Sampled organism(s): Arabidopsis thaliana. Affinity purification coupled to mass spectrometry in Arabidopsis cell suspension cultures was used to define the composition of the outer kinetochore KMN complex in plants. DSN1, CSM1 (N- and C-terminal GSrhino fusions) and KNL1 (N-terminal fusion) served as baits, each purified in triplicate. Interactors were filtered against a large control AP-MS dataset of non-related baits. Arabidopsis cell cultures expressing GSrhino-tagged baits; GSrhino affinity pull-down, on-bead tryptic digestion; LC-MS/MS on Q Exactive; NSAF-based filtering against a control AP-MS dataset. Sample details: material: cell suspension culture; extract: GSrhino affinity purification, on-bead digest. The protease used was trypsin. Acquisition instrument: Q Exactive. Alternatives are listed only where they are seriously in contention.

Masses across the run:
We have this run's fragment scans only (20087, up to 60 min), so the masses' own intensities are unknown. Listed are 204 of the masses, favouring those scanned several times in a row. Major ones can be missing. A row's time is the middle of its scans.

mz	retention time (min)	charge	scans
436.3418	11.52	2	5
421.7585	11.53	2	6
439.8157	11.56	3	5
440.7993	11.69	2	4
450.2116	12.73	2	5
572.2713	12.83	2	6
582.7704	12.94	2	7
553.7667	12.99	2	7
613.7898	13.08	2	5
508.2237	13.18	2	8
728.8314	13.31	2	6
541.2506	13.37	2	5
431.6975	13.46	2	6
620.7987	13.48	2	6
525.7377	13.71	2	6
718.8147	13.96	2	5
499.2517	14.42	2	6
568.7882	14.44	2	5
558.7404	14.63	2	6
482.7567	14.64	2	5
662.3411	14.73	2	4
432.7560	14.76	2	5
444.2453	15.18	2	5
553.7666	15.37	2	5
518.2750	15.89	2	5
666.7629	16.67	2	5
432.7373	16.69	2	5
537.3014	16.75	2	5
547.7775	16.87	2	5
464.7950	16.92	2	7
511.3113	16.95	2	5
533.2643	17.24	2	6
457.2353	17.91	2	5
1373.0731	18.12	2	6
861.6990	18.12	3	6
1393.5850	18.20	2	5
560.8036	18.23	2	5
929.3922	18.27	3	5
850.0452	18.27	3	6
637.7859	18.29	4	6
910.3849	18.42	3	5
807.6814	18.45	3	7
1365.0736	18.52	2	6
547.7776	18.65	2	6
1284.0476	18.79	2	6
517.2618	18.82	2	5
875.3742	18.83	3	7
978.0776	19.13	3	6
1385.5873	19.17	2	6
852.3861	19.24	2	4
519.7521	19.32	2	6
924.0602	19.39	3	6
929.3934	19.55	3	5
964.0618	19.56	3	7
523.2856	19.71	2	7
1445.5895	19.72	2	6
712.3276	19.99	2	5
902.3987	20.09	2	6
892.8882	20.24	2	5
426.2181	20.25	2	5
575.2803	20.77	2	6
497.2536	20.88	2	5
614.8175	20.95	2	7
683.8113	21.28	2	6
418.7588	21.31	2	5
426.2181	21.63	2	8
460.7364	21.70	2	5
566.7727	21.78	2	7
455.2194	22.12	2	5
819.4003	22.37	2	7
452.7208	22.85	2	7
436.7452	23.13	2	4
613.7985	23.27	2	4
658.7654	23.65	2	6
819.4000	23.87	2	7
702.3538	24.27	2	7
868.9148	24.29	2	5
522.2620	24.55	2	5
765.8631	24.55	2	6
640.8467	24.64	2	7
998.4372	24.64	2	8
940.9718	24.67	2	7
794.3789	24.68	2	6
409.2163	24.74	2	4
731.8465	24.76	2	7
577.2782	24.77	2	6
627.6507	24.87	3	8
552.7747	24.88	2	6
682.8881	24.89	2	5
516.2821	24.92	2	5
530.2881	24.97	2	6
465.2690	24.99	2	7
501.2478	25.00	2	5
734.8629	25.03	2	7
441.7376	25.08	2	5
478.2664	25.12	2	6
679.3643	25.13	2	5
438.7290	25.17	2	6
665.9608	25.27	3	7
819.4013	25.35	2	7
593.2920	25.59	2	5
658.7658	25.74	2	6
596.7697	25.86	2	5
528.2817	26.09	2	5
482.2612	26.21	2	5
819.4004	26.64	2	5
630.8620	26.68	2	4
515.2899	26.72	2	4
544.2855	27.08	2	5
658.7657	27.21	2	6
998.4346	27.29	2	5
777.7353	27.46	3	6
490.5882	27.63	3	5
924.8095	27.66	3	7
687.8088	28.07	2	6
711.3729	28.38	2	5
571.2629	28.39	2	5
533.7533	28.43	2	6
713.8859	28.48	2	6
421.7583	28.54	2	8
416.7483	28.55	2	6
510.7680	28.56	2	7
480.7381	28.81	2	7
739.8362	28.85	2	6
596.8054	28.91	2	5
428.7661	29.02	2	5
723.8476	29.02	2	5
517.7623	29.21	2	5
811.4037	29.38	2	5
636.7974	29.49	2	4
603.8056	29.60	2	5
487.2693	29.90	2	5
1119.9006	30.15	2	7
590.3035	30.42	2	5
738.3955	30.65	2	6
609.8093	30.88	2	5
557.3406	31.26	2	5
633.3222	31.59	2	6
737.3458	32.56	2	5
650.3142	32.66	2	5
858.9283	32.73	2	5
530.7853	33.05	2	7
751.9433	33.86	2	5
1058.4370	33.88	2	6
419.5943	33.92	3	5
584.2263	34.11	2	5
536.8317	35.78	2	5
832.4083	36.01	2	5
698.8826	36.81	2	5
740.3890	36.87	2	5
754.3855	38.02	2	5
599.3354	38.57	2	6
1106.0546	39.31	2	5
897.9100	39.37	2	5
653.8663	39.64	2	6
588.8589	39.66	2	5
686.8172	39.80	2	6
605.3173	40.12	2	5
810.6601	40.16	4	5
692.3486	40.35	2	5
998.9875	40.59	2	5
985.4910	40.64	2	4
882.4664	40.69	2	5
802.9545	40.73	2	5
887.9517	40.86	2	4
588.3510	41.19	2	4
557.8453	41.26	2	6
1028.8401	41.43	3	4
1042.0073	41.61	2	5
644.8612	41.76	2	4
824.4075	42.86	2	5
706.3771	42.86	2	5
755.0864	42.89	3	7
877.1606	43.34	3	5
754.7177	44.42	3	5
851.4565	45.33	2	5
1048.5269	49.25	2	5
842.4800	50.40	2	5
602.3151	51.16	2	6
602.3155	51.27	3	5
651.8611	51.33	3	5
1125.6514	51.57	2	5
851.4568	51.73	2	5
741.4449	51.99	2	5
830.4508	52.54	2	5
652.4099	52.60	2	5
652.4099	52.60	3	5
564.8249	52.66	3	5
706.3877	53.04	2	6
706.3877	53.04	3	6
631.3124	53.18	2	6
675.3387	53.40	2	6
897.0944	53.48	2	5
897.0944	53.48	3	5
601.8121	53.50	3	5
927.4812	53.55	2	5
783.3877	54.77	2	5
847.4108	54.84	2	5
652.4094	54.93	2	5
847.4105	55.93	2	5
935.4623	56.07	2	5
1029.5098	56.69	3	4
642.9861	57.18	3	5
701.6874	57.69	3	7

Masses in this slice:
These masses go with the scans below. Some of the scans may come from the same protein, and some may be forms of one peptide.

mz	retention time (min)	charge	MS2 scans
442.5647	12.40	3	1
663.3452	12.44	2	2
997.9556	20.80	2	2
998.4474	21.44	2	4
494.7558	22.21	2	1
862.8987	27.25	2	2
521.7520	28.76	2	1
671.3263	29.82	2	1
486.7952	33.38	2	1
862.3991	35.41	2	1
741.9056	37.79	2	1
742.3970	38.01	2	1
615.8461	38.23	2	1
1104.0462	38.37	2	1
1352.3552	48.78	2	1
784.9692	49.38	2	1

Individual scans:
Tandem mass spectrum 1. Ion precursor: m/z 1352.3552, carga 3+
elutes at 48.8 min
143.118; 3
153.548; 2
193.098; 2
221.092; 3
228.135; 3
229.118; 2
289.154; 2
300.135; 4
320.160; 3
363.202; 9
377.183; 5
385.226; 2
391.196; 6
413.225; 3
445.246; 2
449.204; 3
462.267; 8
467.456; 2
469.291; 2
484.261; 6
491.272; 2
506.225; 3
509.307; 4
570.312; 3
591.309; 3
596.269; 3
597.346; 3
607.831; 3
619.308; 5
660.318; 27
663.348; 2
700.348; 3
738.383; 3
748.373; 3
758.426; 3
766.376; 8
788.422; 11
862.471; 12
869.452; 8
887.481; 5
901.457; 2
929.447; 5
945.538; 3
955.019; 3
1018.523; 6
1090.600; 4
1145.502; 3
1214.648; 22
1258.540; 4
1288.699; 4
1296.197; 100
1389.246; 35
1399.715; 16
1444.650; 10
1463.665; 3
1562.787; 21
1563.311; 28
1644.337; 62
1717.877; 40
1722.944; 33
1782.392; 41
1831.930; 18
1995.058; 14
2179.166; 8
Rank 1: GIGYVEFYDTMSVPMAIALSGQPLLGQPVMVKPSEAEK with an M+2 precursor
Posterior probability: 90%
Source protein: Splicing factor, CC1-like protein (At2g16940, F4ILE1)
What each peak is: 1296.197 is y25 2+; 1644.337 is y31 2+; 1782.392 is y33 2+; 1717.877 is y32 2+; 1389.246 is y27 2+; 1722.944 is y16; 660.318 is y6; 1214.648 is y11; 1562.787 is y30 2+; 1831.930 is y34 2+; 1399.715 is y13; 1995.058 is y19; 788.422 is y7; 1444.650 is b13-H2O; 363.202 is a4; 766.376 is b7; 2179.166 is y21; 391.196 is b4; 484.261 is int PMAIA; 1018.523 is y9; 887.481 is y8; 619.308 is b6; 929.447 is b8; 300.135 is int PMA; 509.307 is int PLLGQ; 1258.540 is b11-H2O; 228.135 is b3; 738.383 is a7; 597.346 is int PMAIAL; 320.160 is int GYV; 748.373 is b7-H2O; 591.309 is a6; 607.831 is y11 2+; 221.092 is int GY; 449.204 is int GYVE; 1145.502 is b10; 143.118 is a2; 663.348 is y12-NH3 2+; 229.118 is int VE; 193.098 is int GY-CO

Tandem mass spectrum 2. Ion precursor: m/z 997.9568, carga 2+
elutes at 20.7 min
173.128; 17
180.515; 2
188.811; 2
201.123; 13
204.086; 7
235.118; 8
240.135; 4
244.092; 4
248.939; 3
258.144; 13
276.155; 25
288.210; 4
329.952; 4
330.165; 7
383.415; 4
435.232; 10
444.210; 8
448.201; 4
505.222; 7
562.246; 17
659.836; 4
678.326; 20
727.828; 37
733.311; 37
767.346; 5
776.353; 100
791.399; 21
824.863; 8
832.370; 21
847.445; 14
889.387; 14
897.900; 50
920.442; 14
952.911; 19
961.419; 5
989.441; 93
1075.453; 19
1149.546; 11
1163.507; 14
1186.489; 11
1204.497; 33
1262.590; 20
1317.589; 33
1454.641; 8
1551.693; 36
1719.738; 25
Rank 1: TVENPHLENEVGNGGGDEK
Posterior probability: 99%
Source protein: Splicing factor, CC1-like protein (At2g16940, F4ILE1)
What each peak is: 776.353 is y15 2+; 989.441 is parent-NH3 2+; 897.900 is y17 2+; 727.828 is y14 2+; 733.311 is y8; 1551.693 is y15; 1204.497 is y12; 1317.589 is y13; 1719.738 is b17; 276.155 is y2; 791.399 is b7; 832.370 is y9; 1262.590 is b11; 678.326 is b6; 1075.453 is y11; 562.246 is y6; 173.128 is a2; 889.387 is y17-NH3 2+; 920.442 is b8; 201.123 is b2; 258.144 is y2-H2O; 1186.489 is y12-H2O; 235.118 is int PH; 444.210 is b4; 1454.641 is y14; 824.863 is y16-NH3 2+; 505.222 is y5; 330.165 is b3; 961.419 is y10; 767.346 is y15-H2O 2+; 448.201 is y4; 244.092 is int EN

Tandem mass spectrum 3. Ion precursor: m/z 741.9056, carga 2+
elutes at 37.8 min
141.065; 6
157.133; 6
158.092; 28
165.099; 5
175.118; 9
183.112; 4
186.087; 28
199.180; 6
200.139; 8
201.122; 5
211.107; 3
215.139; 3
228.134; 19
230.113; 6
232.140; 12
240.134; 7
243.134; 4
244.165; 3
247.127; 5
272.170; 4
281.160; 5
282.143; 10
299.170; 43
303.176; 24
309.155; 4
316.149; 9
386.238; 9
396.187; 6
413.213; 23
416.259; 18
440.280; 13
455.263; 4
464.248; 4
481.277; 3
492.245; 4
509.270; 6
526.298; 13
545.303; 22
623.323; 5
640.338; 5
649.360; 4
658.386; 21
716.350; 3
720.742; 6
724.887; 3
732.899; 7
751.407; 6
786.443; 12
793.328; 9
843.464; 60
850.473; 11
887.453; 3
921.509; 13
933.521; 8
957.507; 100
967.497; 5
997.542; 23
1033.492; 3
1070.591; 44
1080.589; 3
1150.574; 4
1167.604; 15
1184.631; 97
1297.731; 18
Rank 1: NALNLNGQLEIAGR
Posterior probability: 99%
Source protein: Splicing factor, CC1-like protein (At2g16940, F4ILE1)
What each peak is: 957.507 is y9; 1184.631 is y11; 843.464 is y8; 1070.591 is y10; 299.170 is b3; 158.092 is a2; 186.087 is b2; 303.176 is y3; 413.213 is b4; 545.303 is y5; 658.386 is y6; 228.134 is int LN; 416.259 is y4; 1167.604 is y11-NH3; 526.298 is b5; 232.140 is y2; 786.443 is y7; 282.143 is b3-NH3; 175.118 is y1; 200.139 is int LN-CO; 732.899 is parent-H2O 2+; 509.270 is b5-NH3; 396.187 is b4-NH3; 281.160 is b3-H2O; 640.338 is b6; 649.360 is y12 2+; 243.134 is int LE; 455.263 is int LNLN; 215.139 is int LE-CO

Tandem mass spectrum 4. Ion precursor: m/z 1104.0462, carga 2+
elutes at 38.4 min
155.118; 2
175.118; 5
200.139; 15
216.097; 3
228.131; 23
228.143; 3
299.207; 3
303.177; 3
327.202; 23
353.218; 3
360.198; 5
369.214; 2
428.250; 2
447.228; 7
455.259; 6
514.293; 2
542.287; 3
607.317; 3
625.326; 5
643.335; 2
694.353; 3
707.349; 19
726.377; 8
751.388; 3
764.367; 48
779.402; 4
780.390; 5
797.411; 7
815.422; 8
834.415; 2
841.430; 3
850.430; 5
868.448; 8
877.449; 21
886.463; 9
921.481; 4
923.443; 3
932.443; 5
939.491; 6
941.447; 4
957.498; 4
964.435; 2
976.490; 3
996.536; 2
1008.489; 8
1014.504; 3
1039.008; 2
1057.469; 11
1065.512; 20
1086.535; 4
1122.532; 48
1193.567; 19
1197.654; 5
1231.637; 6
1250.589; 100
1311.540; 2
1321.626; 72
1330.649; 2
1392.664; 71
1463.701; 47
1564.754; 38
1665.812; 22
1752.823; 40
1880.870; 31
Rank 1: NLVQSTTAAAGAGGMLGPYSGGAR
Posterior probability: 99%
Source protein: Splicing factor, CC1-like protein (At2g16940, F4ILE1)
What each peak is: 1250.589 is y14; 1321.626 is y15; 1392.664 is y16; 1122.532 is y12; 764.367 is y8; 1463.701 is y17; 1752.823 is y20; 1564.754 is y18; 1880.870 is y21; 327.202 is b3; 228.131 is b2; 877.449 is y9; 1065.512 is y11; 1193.567 is y13; 707.349 is y7; 200.139 is a2; 886.463 is b9; 815.422 is b8; 1008.489 is y10; 726.377 is b7-H2O; 868.448 is b9-H2O; 447.228 is y5; 797.411 is b8-H2O; 455.259 is b4; 939.491 is b10-H2O; 175.118 is y1; 360.198 is y4; 625.326 is b6-H2O; 957.498 is b10; 542.287 is b5; 228.143 is y2-H2O; 216.097 is int QS; 303.177 is y3; 299.207 is a3; 1330.649 is b15; 514.293 is a5; 428.250 is int LVQS; 643.335 is b6

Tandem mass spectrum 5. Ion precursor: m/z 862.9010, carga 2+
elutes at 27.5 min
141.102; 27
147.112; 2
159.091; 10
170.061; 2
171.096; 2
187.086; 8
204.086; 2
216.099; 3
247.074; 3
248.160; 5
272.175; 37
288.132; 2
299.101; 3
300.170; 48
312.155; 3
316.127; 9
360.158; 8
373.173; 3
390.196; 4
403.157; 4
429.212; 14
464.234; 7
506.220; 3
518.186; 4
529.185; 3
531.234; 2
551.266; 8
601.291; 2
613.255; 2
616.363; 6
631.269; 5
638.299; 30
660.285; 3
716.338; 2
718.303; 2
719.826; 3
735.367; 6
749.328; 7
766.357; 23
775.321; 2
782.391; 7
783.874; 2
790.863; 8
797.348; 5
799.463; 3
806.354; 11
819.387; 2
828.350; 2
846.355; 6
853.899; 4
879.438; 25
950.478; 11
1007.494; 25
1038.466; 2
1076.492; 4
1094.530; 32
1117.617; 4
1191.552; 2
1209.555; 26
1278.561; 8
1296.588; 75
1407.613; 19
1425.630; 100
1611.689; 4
Rank 1: IWESDSGALQSSSETK
Posterior probability: 99%
Source protein: Elongator complex protein 1 (ELP1, Q9FNA4)
What each peak is: 1425.630 is y14; 1296.588 is y13; 300.170 is b2; 272.175 is a2; 1094.530 is y11; 638.299 is y6; 1209.555 is y12; 1007.494 is y10; 879.438 is y8; 766.357 is y7; 1407.613 is y14-H2O; 429.212 is b3; 950.478 is y9; 806.354 is y15 2+; 159.091 is immonium W; 316.127 is int WE; 551.266 is y5; 464.234 is y4; 749.328 is y7-NH3; 846.355 is b8; 797.348 is y15-H2O 2+; 631.269 is b5; 248.160 is y2; 853.899 is parent-H2O 2+; 403.157 is int WES; 518.186 is int WESD; 216.099 is int QS; 288.132 is int WE-CO; 718.303 is b6; 1191.552 is y12-H2O; 147.112 is y1; 828.350 is b8-H2O; 775.321 is b7; 613.255 is b5-H2O

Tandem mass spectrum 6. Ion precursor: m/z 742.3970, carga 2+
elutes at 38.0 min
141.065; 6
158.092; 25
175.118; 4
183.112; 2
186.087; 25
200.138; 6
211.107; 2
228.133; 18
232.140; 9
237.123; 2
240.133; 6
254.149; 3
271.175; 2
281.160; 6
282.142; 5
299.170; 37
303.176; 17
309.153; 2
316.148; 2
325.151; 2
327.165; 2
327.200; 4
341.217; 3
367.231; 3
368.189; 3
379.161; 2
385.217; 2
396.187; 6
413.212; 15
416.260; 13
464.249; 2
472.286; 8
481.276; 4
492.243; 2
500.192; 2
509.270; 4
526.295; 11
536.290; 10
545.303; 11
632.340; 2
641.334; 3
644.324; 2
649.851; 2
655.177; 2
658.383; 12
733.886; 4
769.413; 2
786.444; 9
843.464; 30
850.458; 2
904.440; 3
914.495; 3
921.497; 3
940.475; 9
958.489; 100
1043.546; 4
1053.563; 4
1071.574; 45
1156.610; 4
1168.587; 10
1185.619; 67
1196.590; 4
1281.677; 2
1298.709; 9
Relative to scan 3, the neutral mass is about 0.98 Da heavier. Recurring here: scan 3's y1, y2, y3, y4, y5, y6, y7 and y8. Moved by the same mass, divided by the ion's charge: that scan's y9 to 958.489, y10 to 1071.574, y11 to 1185.619, y12 2+ to 649.851.
Rank 1: NALNLN(+0.98)GQLEIAGR
Posterior probability: 99%
Source protein: Splicing factor, CC1-like protein (At2g16940, F4ILE1)
What each peak is: 958.489 is y9; 1185.619 is y11; 1071.574 is y10; 299.170 is b3; 843.464 is y8; 158.092 is a2; 186.087 is b2; 228.133 is int LN; 303.176 is y3; 413.212 is b4; 416.260 is y4; 658.383 is y6; 545.303 is y5; 526.295 is b5; 536.290 is y10 2+; 1168.587 is y11-NH3; 1298.709 is y12; 232.140 is y2; 940.475 is y9-H2O; 786.444 is y7; 200.138 is int LN-CO; 281.160 is b3-H2O; 396.187 is b4-NH3; 282.142 is b3-NH3; 733.886 is parent-NH3 2+; 175.118 is y1; 1053.563 is y10-H2O; 509.270 is b5-NH3; 341.217 is int LNL; 649.851 is y12 2+; 769.413 is y7-NH3; 1281.677 is y12-NH3; 385.217 is a4; 271.175 is a3

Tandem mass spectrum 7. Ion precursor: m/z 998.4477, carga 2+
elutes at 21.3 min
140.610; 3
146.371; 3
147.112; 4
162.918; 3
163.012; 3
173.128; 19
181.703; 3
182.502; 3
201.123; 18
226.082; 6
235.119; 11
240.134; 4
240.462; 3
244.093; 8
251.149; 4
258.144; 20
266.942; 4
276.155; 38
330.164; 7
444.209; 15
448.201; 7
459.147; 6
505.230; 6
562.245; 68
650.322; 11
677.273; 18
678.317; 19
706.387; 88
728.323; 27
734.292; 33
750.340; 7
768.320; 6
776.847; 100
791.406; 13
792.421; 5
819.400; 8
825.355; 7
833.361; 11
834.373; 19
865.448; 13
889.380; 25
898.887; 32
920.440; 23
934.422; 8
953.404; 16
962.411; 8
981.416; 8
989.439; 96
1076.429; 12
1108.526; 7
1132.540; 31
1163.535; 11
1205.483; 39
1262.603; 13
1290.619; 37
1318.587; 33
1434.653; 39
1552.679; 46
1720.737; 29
Relative to scan 2, this peptide measures about 0.98 Da heavier. Shared peaks include that scan's b6, b7, b8, b11, y2, y4, y5 and y6. Shifted by that mass: that scan's b17 to 1720.737, y8 to 734.292, y9 to 833.361, y10 to 962.411, y11 to 1076.429.
Rank 1: TVENPHLENEVGN(+0.98)GGGDEK
Posterior probability: 99%
Source protein: Splicing factor, CC1-like protein (At2g16940, F4ILE1)
What each peak is: 776.847 is y15 2+; 989.439 is parent-H2O 2+; 562.245 is y6; 1552.679 is y15; 1205.483 is y12; 1434.653 is b13; 276.155 is y2; 734.292 is y8; 1318.587 is y13; 1720.737 is b17; 728.323 is y14 2+; 889.380 is y17-H2O 2+; 920.440 is b8; 258.144 is y2-H2O; 678.317 is b6; 173.128 is a2; 201.123 is b2; 677.273 is y7; 444.209 is b4; 1262.603 is b11; 791.406 is b7; 1076.429 is y11; 650.322 is a6; 833.361 is y9; 1163.535 is b10; 235.119 is int PH; 962.411 is y10; 244.093 is int EN; 448.201 is y4; 330.164 is b3; 825.355 is y16-NH3 2+; 768.320 is y15-NH3 2+; 505.230 is y5; 226.082 is int EN-H2O; 147.112 is y1; 251.149 is int HL

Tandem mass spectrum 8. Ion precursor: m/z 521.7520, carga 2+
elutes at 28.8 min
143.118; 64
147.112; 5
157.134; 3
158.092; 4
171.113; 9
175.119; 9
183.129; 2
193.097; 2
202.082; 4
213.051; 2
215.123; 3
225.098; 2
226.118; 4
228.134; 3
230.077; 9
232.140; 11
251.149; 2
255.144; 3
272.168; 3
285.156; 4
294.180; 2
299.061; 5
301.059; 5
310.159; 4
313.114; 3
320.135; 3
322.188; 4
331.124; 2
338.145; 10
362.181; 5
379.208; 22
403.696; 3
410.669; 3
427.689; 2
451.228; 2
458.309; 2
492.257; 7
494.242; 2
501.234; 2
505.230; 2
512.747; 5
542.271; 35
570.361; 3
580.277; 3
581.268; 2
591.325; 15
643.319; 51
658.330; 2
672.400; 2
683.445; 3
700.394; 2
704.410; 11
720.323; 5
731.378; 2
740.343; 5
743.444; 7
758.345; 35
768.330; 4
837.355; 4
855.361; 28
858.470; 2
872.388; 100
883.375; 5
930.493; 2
Rank 1: GINDTYFGR
Posterior probability: 99%
Source protein: Eukaryotic translation initiation factor isoform 4G-2 (EIF(ISO)4G2, O82233)
What each peak is: 872.388 is y7; 143.118 is a2; 643.319 is y5; 758.345 is y6; 542.271 is y4; 855.361 is y7-NH3; 379.208 is y3; 232.140 is y2; 175.119 is y1; 230.077 is int ND; 171.113 is b2; 512.747 is parent-H2O 2+; 362.181 is y3-NH3; 202.082 is int ND-CO; 158.092 is y1-NH3; 285.156 is b3; 313.114 is int NDT-H2O; 228.134 is int IN; 331.124 is int NDT; 427.689 is y7-H2O 2+; 501.234 is b5

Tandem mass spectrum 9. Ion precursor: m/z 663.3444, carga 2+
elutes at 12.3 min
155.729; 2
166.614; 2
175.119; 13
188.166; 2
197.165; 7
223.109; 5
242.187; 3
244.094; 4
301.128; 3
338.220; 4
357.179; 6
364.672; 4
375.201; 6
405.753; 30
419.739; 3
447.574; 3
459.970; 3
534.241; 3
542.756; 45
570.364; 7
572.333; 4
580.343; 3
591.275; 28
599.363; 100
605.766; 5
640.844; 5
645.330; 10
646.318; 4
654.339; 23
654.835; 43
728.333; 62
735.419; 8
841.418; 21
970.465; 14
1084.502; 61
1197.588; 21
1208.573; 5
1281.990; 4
Rank 1: KINEIHSEAER
Posterior probability: 99%
Source protein: Eukaryotic translation initiation factor isoform 4G-2 (EIF(ISO)4G2, O82233)
What each peak is: 728.333 is y6; 1084.502 is y9; 542.756 is y9 2+; 654.835 is parent-NH3 2+; 591.275 is y5; 654.339 is parent-H2O 2+; 1197.588 is y10; 841.418 is y7; 970.465 is y8; 175.119 is y1; 735.419 is b6; 357.179 is int INE; 375.201 is y3; 338.220 is b3-H2O; 244.094 is int NE; 364.672 is y6 2+; 534.241 is y9-NH3 2+; 580.343 is b5-H2O; 242.187 is b2

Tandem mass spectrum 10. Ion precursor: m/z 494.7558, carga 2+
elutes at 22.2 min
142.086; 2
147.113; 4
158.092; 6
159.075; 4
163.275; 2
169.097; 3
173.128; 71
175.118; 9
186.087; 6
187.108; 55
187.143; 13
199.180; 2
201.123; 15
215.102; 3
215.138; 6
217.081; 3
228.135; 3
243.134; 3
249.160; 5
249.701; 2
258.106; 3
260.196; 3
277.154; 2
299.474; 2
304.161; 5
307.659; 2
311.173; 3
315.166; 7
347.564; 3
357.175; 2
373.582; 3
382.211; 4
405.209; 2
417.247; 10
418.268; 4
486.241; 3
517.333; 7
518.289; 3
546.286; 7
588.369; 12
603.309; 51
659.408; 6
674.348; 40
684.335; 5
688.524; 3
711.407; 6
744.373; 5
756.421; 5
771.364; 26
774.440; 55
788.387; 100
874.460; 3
Rank 1: SLNAGELER
Posterior probability: 99%
Source protein: Eukaryotic translation initiation factor isoform 4G-2 (EIF(ISO)4G2, O82233)
What each peak is: 788.387 is y7; 173.128 is a2; 603.309 is y5; 674.348 is y6; 771.364 is y7-NH3; 201.123 is b2; 417.247 is y3; 175.118 is y1; 315.166 is b3; 546.286 is y4; 158.092 is y1-NH3; 215.138 is int EL-CO; 186.087 is int NA; 304.161 is y2; 486.241 is parent-NH3 2+; 258.106 is int AGE; 243.134 is int EL; 228.135 is int LN

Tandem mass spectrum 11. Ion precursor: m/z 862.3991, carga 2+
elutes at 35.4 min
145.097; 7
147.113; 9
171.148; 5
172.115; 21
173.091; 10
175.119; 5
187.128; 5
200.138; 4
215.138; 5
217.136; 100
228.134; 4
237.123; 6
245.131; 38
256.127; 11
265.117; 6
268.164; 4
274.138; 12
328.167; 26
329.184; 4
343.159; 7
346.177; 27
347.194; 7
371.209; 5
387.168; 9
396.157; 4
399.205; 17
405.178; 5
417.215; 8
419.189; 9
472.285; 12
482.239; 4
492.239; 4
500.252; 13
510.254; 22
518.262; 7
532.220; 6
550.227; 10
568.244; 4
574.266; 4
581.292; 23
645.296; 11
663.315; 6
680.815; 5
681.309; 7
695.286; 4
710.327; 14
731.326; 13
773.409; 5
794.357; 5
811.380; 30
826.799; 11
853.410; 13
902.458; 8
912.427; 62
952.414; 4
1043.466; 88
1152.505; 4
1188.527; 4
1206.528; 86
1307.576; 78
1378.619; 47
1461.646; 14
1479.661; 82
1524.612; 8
Rank 1: MITATYMTTEAYEAK
Posterior probability: 99%
Source protein: Splicing factor, CC1-like protein (At2g16940, F4ILE1)
What each peak is: 217.136 is a2; 1043.466 is y9; 1206.528 is y10; 1479.661 is y13; 1307.576 is y11; 912.427 is y8; 1378.619 is y12; 245.131 is b2; 811.380 is y7; 346.177 is b3; 328.167 is b3-H2O; 581.292 is y5; 510.254 is y4; 399.205 is b4-H2O; 1461.646 is y13-H2O; 710.327 is y6; 731.326 is y13-H2O 2+; 500.252 is b5-H2O; 274.138 is int TAT; 256.127 is int TAT-H2O; 173.091 is int TA; 147.113 is y1; 417.215 is b4; 145.097 is int TA-CO; 518.262 is b5; 347.194 is y3; 663.315 is b6-H2O; 265.117 is int TY; 237.123 is int TY-CO; 215.138 is int IT; 794.357 is b7-H2O; 200.138 is y2-H2O; 396.157 is int TYM; 492.239 is y4-H2O; 1188.527 is y10-H2O; 329.184 is y3-H2O

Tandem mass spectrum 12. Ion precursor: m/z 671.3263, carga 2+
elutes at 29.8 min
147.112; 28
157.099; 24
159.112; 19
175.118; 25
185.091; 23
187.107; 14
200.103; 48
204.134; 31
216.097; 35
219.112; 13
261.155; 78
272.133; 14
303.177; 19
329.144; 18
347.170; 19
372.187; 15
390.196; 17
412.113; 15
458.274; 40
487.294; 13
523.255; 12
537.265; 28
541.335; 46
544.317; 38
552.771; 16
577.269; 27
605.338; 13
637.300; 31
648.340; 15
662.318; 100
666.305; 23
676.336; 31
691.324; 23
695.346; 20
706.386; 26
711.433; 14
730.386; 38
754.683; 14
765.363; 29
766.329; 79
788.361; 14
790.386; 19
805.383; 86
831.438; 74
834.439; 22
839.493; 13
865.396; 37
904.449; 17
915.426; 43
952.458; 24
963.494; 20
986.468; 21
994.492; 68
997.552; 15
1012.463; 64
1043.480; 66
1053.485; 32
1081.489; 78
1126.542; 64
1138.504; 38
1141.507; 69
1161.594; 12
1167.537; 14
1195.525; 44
Rank 1: RDSAFVEFEGGK
Posterior probability: 99%
Source protein: Elongator complex protein 1 (ELP1, Q9FNA4)
What each peak is: 662.318 is parent-H2O 2+; 805.383 is b7; 1081.489 is b9; 261.155 is y3; 1195.525 is b11; 1138.504 is b10; 1053.485 is y10-NH3; 676.336 is b6; 204.134 is y2; 765.363 is y7; 537.265 is y5; 147.112 is y1; 577.269 is b5; 952.458 is b8; 666.305 is y6; 390.196 is y4; 648.340 is a6; 372.187 is y4-H2O; 187.107 is y2-NH3; 1167.537 is y11-H2O; 272.133 is b2; 788.361 is b7-NH3; 523.255 is int FVEF

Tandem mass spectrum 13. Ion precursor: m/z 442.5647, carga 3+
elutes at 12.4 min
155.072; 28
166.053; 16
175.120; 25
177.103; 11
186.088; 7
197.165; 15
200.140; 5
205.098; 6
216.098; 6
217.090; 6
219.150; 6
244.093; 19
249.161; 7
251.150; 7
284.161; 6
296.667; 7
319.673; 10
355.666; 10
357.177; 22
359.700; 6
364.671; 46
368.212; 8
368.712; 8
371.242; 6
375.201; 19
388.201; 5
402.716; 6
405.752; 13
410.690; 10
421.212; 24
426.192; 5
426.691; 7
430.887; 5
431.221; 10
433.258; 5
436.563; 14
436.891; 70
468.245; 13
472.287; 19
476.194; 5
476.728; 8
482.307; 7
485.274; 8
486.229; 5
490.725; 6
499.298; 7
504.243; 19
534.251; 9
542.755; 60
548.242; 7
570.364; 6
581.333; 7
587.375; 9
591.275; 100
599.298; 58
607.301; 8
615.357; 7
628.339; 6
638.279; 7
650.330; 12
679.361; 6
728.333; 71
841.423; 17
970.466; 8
Same neutral mass as scan 9, in a different charge state and at about the same time. Shared peaks include that scan's y1, y3, y5, y6, y6 2+, y7, y8 and y9 2+.
Rank 1: KINEIHSEAER
Posterior probability: 99%
Source protein: Eukaryotic translation initiation factor isoform 4G-2 (EIF(ISO)4G2, O82233)
What each peak is: 591.275 is y5; 728.333 is y6; 436.891 is parent-NH3 3+; 542.755 is y9 2+; 599.298 is y10 2+; 364.671 is y6 2+; 175.120 is y1; 421.212 is y7 2+; 357.177 is int INE; 375.201 is y3; 244.093 is int NE; 504.243 is y4; 841.423 is y7; 436.563 is parent-H2O 3+; 468.245 is b4-NH3; 355.666 is y6-H2O 2+; 368.212 is b6 2+; 970.466 is y8; 476.728 is y8-H2O 2+; 485.274 is b4; 251.150 is int IH; 581.333 is b5-NH3; 359.700 is b6-NH3 2+; 216.098 is int NE-CO; 486.229 is y4-H2O

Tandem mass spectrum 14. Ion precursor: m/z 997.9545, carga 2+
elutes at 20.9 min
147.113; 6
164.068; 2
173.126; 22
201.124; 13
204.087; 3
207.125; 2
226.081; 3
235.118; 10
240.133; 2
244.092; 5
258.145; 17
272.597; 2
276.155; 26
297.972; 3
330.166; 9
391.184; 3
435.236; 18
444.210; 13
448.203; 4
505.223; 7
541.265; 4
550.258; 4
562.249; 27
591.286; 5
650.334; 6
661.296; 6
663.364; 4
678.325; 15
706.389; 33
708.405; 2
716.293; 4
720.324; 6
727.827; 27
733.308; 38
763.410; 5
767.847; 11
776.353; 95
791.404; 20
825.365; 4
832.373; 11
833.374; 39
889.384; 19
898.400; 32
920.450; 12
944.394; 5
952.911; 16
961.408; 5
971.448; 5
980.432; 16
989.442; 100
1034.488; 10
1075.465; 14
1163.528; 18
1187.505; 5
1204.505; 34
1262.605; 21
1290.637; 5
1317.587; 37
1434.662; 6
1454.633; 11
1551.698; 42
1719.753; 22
Same precursor as scan 2 and at about the same time. Recurring here: scan 2's y10, y11, y12, y13, y14, y14 2+, y15 and y15 2+.
Rank 1: TVENPHLENEVGNGGGDEK
Posterior probability: 99%
Source protein: Splicing factor, CC1-like protein (At2g16940, F4ILE1)
What each peak is: 989.442 is parent-NH3 2+; 776.353 is y15 2+; 1551.698 is y15; 833.374 is y16 2+; 733.308 is y8; 1317.587 is y13; 1204.505 is y12; 562.249 is y6; 727.827 is y14 2+; 276.155 is y2; 173.126 is a2; 1719.753 is b17; 1262.605 is b11; 791.404 is b7; 889.384 is y17-NH3 2+; 1163.528 is b10; 258.145 is y2-H2O; 678.325 is b6; 1075.465 is y11; 444.210 is b4; 201.124 is b2; 920.450 is b8; 767.847 is y15-NH3 2+; 1454.633 is y14; 832.373 is y9; 235.118 is int PH; 1034.488 is b9; 330.166 is b3; 505.223 is y5; 147.113 is y1; 661.296 is b6-NH3; 944.394 is y10-NH3; 244.092 is int EN; 961.408 is y10; 591.286 is int PHLEN; 763.410 is a7; 448.203 is y4; 716.293 is y8-NH3; 541.265 is b5; 391.184 is y3; 226.081 is int EN-H2O; 207.125 is int PH-CO

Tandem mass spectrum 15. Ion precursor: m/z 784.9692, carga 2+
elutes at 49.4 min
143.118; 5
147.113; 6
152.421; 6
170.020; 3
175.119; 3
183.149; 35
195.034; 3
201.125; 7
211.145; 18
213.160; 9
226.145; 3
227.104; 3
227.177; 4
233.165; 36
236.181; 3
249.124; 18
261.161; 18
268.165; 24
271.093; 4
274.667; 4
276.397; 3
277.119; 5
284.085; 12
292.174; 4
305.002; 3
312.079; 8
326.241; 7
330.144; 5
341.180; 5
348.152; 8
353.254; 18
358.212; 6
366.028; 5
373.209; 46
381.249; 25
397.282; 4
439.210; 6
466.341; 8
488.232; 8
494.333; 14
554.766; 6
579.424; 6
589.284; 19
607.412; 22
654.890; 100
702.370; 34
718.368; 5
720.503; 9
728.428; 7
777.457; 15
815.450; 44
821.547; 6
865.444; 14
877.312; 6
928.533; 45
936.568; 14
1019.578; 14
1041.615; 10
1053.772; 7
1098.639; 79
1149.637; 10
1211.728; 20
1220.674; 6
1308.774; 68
Rank 1: LFPLGLLLITDPEK
Posterior probability: 99%
Source protein: Elongator complex protein 1 (ELP1, Q9FNA4)
What each peak is: 654.890 is y12 2+; 1098.639 is y10; 1308.774 is y12; 373.209 is y3; 928.533 is y8; 815.450 is y7; 233.165 is a2; 183.149 is int PL-CO; 702.370 is y6; 381.249 is int PLGL; 268.165 is int PLG; 1211.728 is y11; 589.284 is y5; 211.145 is int PL; 261.161 is b2; 494.333 is int PLGLL; 1041.615 is y9; 488.232 is y4; 728.428 is y13 2+; 358.212 is b3; 147.113 is y1; 397.282 is int LGLL; 227.177 is int LL; 227.104 is int PE

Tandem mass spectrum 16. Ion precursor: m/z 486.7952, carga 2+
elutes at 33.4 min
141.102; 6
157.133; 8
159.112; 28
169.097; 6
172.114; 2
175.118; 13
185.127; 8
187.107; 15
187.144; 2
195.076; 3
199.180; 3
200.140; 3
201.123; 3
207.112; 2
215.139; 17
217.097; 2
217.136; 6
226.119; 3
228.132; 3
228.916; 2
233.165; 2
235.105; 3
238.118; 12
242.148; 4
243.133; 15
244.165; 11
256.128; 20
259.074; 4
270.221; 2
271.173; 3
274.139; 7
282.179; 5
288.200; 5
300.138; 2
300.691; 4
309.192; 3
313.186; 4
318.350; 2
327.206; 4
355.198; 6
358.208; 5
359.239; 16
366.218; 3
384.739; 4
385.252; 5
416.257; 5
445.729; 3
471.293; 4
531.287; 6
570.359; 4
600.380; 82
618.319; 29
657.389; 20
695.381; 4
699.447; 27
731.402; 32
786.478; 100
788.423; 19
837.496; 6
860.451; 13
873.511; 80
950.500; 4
Rank 1: VSSVLQAIR
Posterior probability: 99%
Source protein: Elongator complex protein 1 (ELP1, Q9FNA4)
What each peak is: 786.478 is y7; 600.380 is y5; 873.511 is y8; 159.112 is a2; 699.447 is y6; 256.128 is b3-H2O; 359.239 is y3; 187.107 is b2; 175.118 is y1; 157.133 is int AI-CO; 185.127 is int AI; 274.139 is b3; 169.097 is b2-H2O; 355.198 is b4-H2O; 288.200 is y2; 313.186 is int LQA; 300.691 is y5 2+; 242.148 is int LQ; 384.739 is y7-H2O 2+; 271.173 is y2-NH3

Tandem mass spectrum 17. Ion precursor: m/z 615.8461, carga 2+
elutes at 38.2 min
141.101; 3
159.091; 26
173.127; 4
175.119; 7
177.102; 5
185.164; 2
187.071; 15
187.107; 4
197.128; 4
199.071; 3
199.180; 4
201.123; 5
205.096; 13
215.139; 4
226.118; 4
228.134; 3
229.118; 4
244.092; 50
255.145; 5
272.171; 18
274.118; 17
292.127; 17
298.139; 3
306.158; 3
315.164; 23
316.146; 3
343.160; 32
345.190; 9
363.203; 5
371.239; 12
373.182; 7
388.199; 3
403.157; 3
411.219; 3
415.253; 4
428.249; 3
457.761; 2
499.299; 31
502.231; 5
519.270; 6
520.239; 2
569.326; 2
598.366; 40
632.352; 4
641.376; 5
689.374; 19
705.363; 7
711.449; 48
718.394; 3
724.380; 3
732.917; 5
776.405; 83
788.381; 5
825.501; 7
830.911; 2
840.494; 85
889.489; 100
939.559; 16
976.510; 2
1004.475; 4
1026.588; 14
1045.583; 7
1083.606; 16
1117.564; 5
Rank 1: FGSVELVQVPR
Posterior probability: 99%
Source protein: Splicing factor, CC1-like protein (At2g16940, F4ILE1)
What each peak is: 840.494 is y7; 711.449 is y6; 598.366 is y5; 499.299 is y4; 272.171 is y2; 274.118 is b3-H2O; 292.127 is b3; 939.559 is y8; 1083.606 is y10; 1026.588 is y9; 205.096 is b2; 371.239 is y3; 175.119 is y1; 373.182 is b4-H2O; 177.102 is a2; 201.123 is int VE-CO; 502.231 is b5-H2O; 255.145 is y2-NH3; 197.128 is int VP; 229.118 is int VE; 187.107 is int SV; 228.134 is int VQ; 520.239 is b5

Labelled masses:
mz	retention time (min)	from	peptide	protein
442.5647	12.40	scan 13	KINEIHSEAER	EIF(ISO)4G2
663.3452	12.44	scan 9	KINEIHSEAER	EIF(ISO)4G2
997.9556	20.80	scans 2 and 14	TVENPHLENEVGNGGGDEK	Splicing factor, CC1-like protein (F4ILE1)
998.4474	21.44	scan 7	TVENPHLENEVGN(+0.98)GGGDEK	Splicing factor, CC1-like protein (F4ILE1)
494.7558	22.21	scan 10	SLNAGELER	EIF(ISO)4G2
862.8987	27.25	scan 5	IWESDSGALQSSSETK	ELP1
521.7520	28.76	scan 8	GINDTYFGR	EIF(ISO)4G2
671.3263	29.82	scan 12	RDSAFVEFEGGK	ELP1
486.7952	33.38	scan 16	VSSVLQAIR	ELP1
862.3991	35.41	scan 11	MITATYMTTEAYEAK	Splicing factor, CC1-like protein (F4ILE1)
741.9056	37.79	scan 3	NALNLNGQLEIAGR	Splicing factor, CC1-like protein (F4ILE1)
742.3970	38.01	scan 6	NALNLN(+0.98)GQLEIAGR	Splicing factor, CC1-like protein (F4ILE1)
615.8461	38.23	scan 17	FGSVELVQVPR	Splicing factor, CC1-like protein (F4ILE1)
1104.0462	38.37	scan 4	NLVQSTTAAAGAGGMLGPYSGGAR	Splicing factor, CC1-like protein (F4ILE1)
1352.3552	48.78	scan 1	GIGYVEFYDTMSVPMAIALSGQPLLGQPVMVKPSEAEK with an M+2 precursor	Splicing factor, CC1-like protein (F4ILE1)
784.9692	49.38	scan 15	LFPLGLLLITDPEK	ELP1

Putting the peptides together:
- Scans 1, 2, 3, 4, 6, 7, 11, 14 and 17: 6 peptides of Splicing factor, CC1-like protein (At2g16940, F4ILE1). These scans cover residues 12-30, 273-334, 357-367, 389-402 and 589-603 of its 610 residues.
- Scans 5, 12, 15 and 16: 4 peptides of Elongator complex protein 1 (ELP1, Q9FNA4). These scans cover residues 206-221, 536-547, 806-814 and 970-983 of its 1319 residues.
- Scans 8, 9, 10 and 13: 3 peptides of Eukaryotic translation initiation factor isoform 4G-2 (EIF(ISO)4G2, O82233). These scans cover residues 364-372, 412-422 and 577-585 of its 747 residues.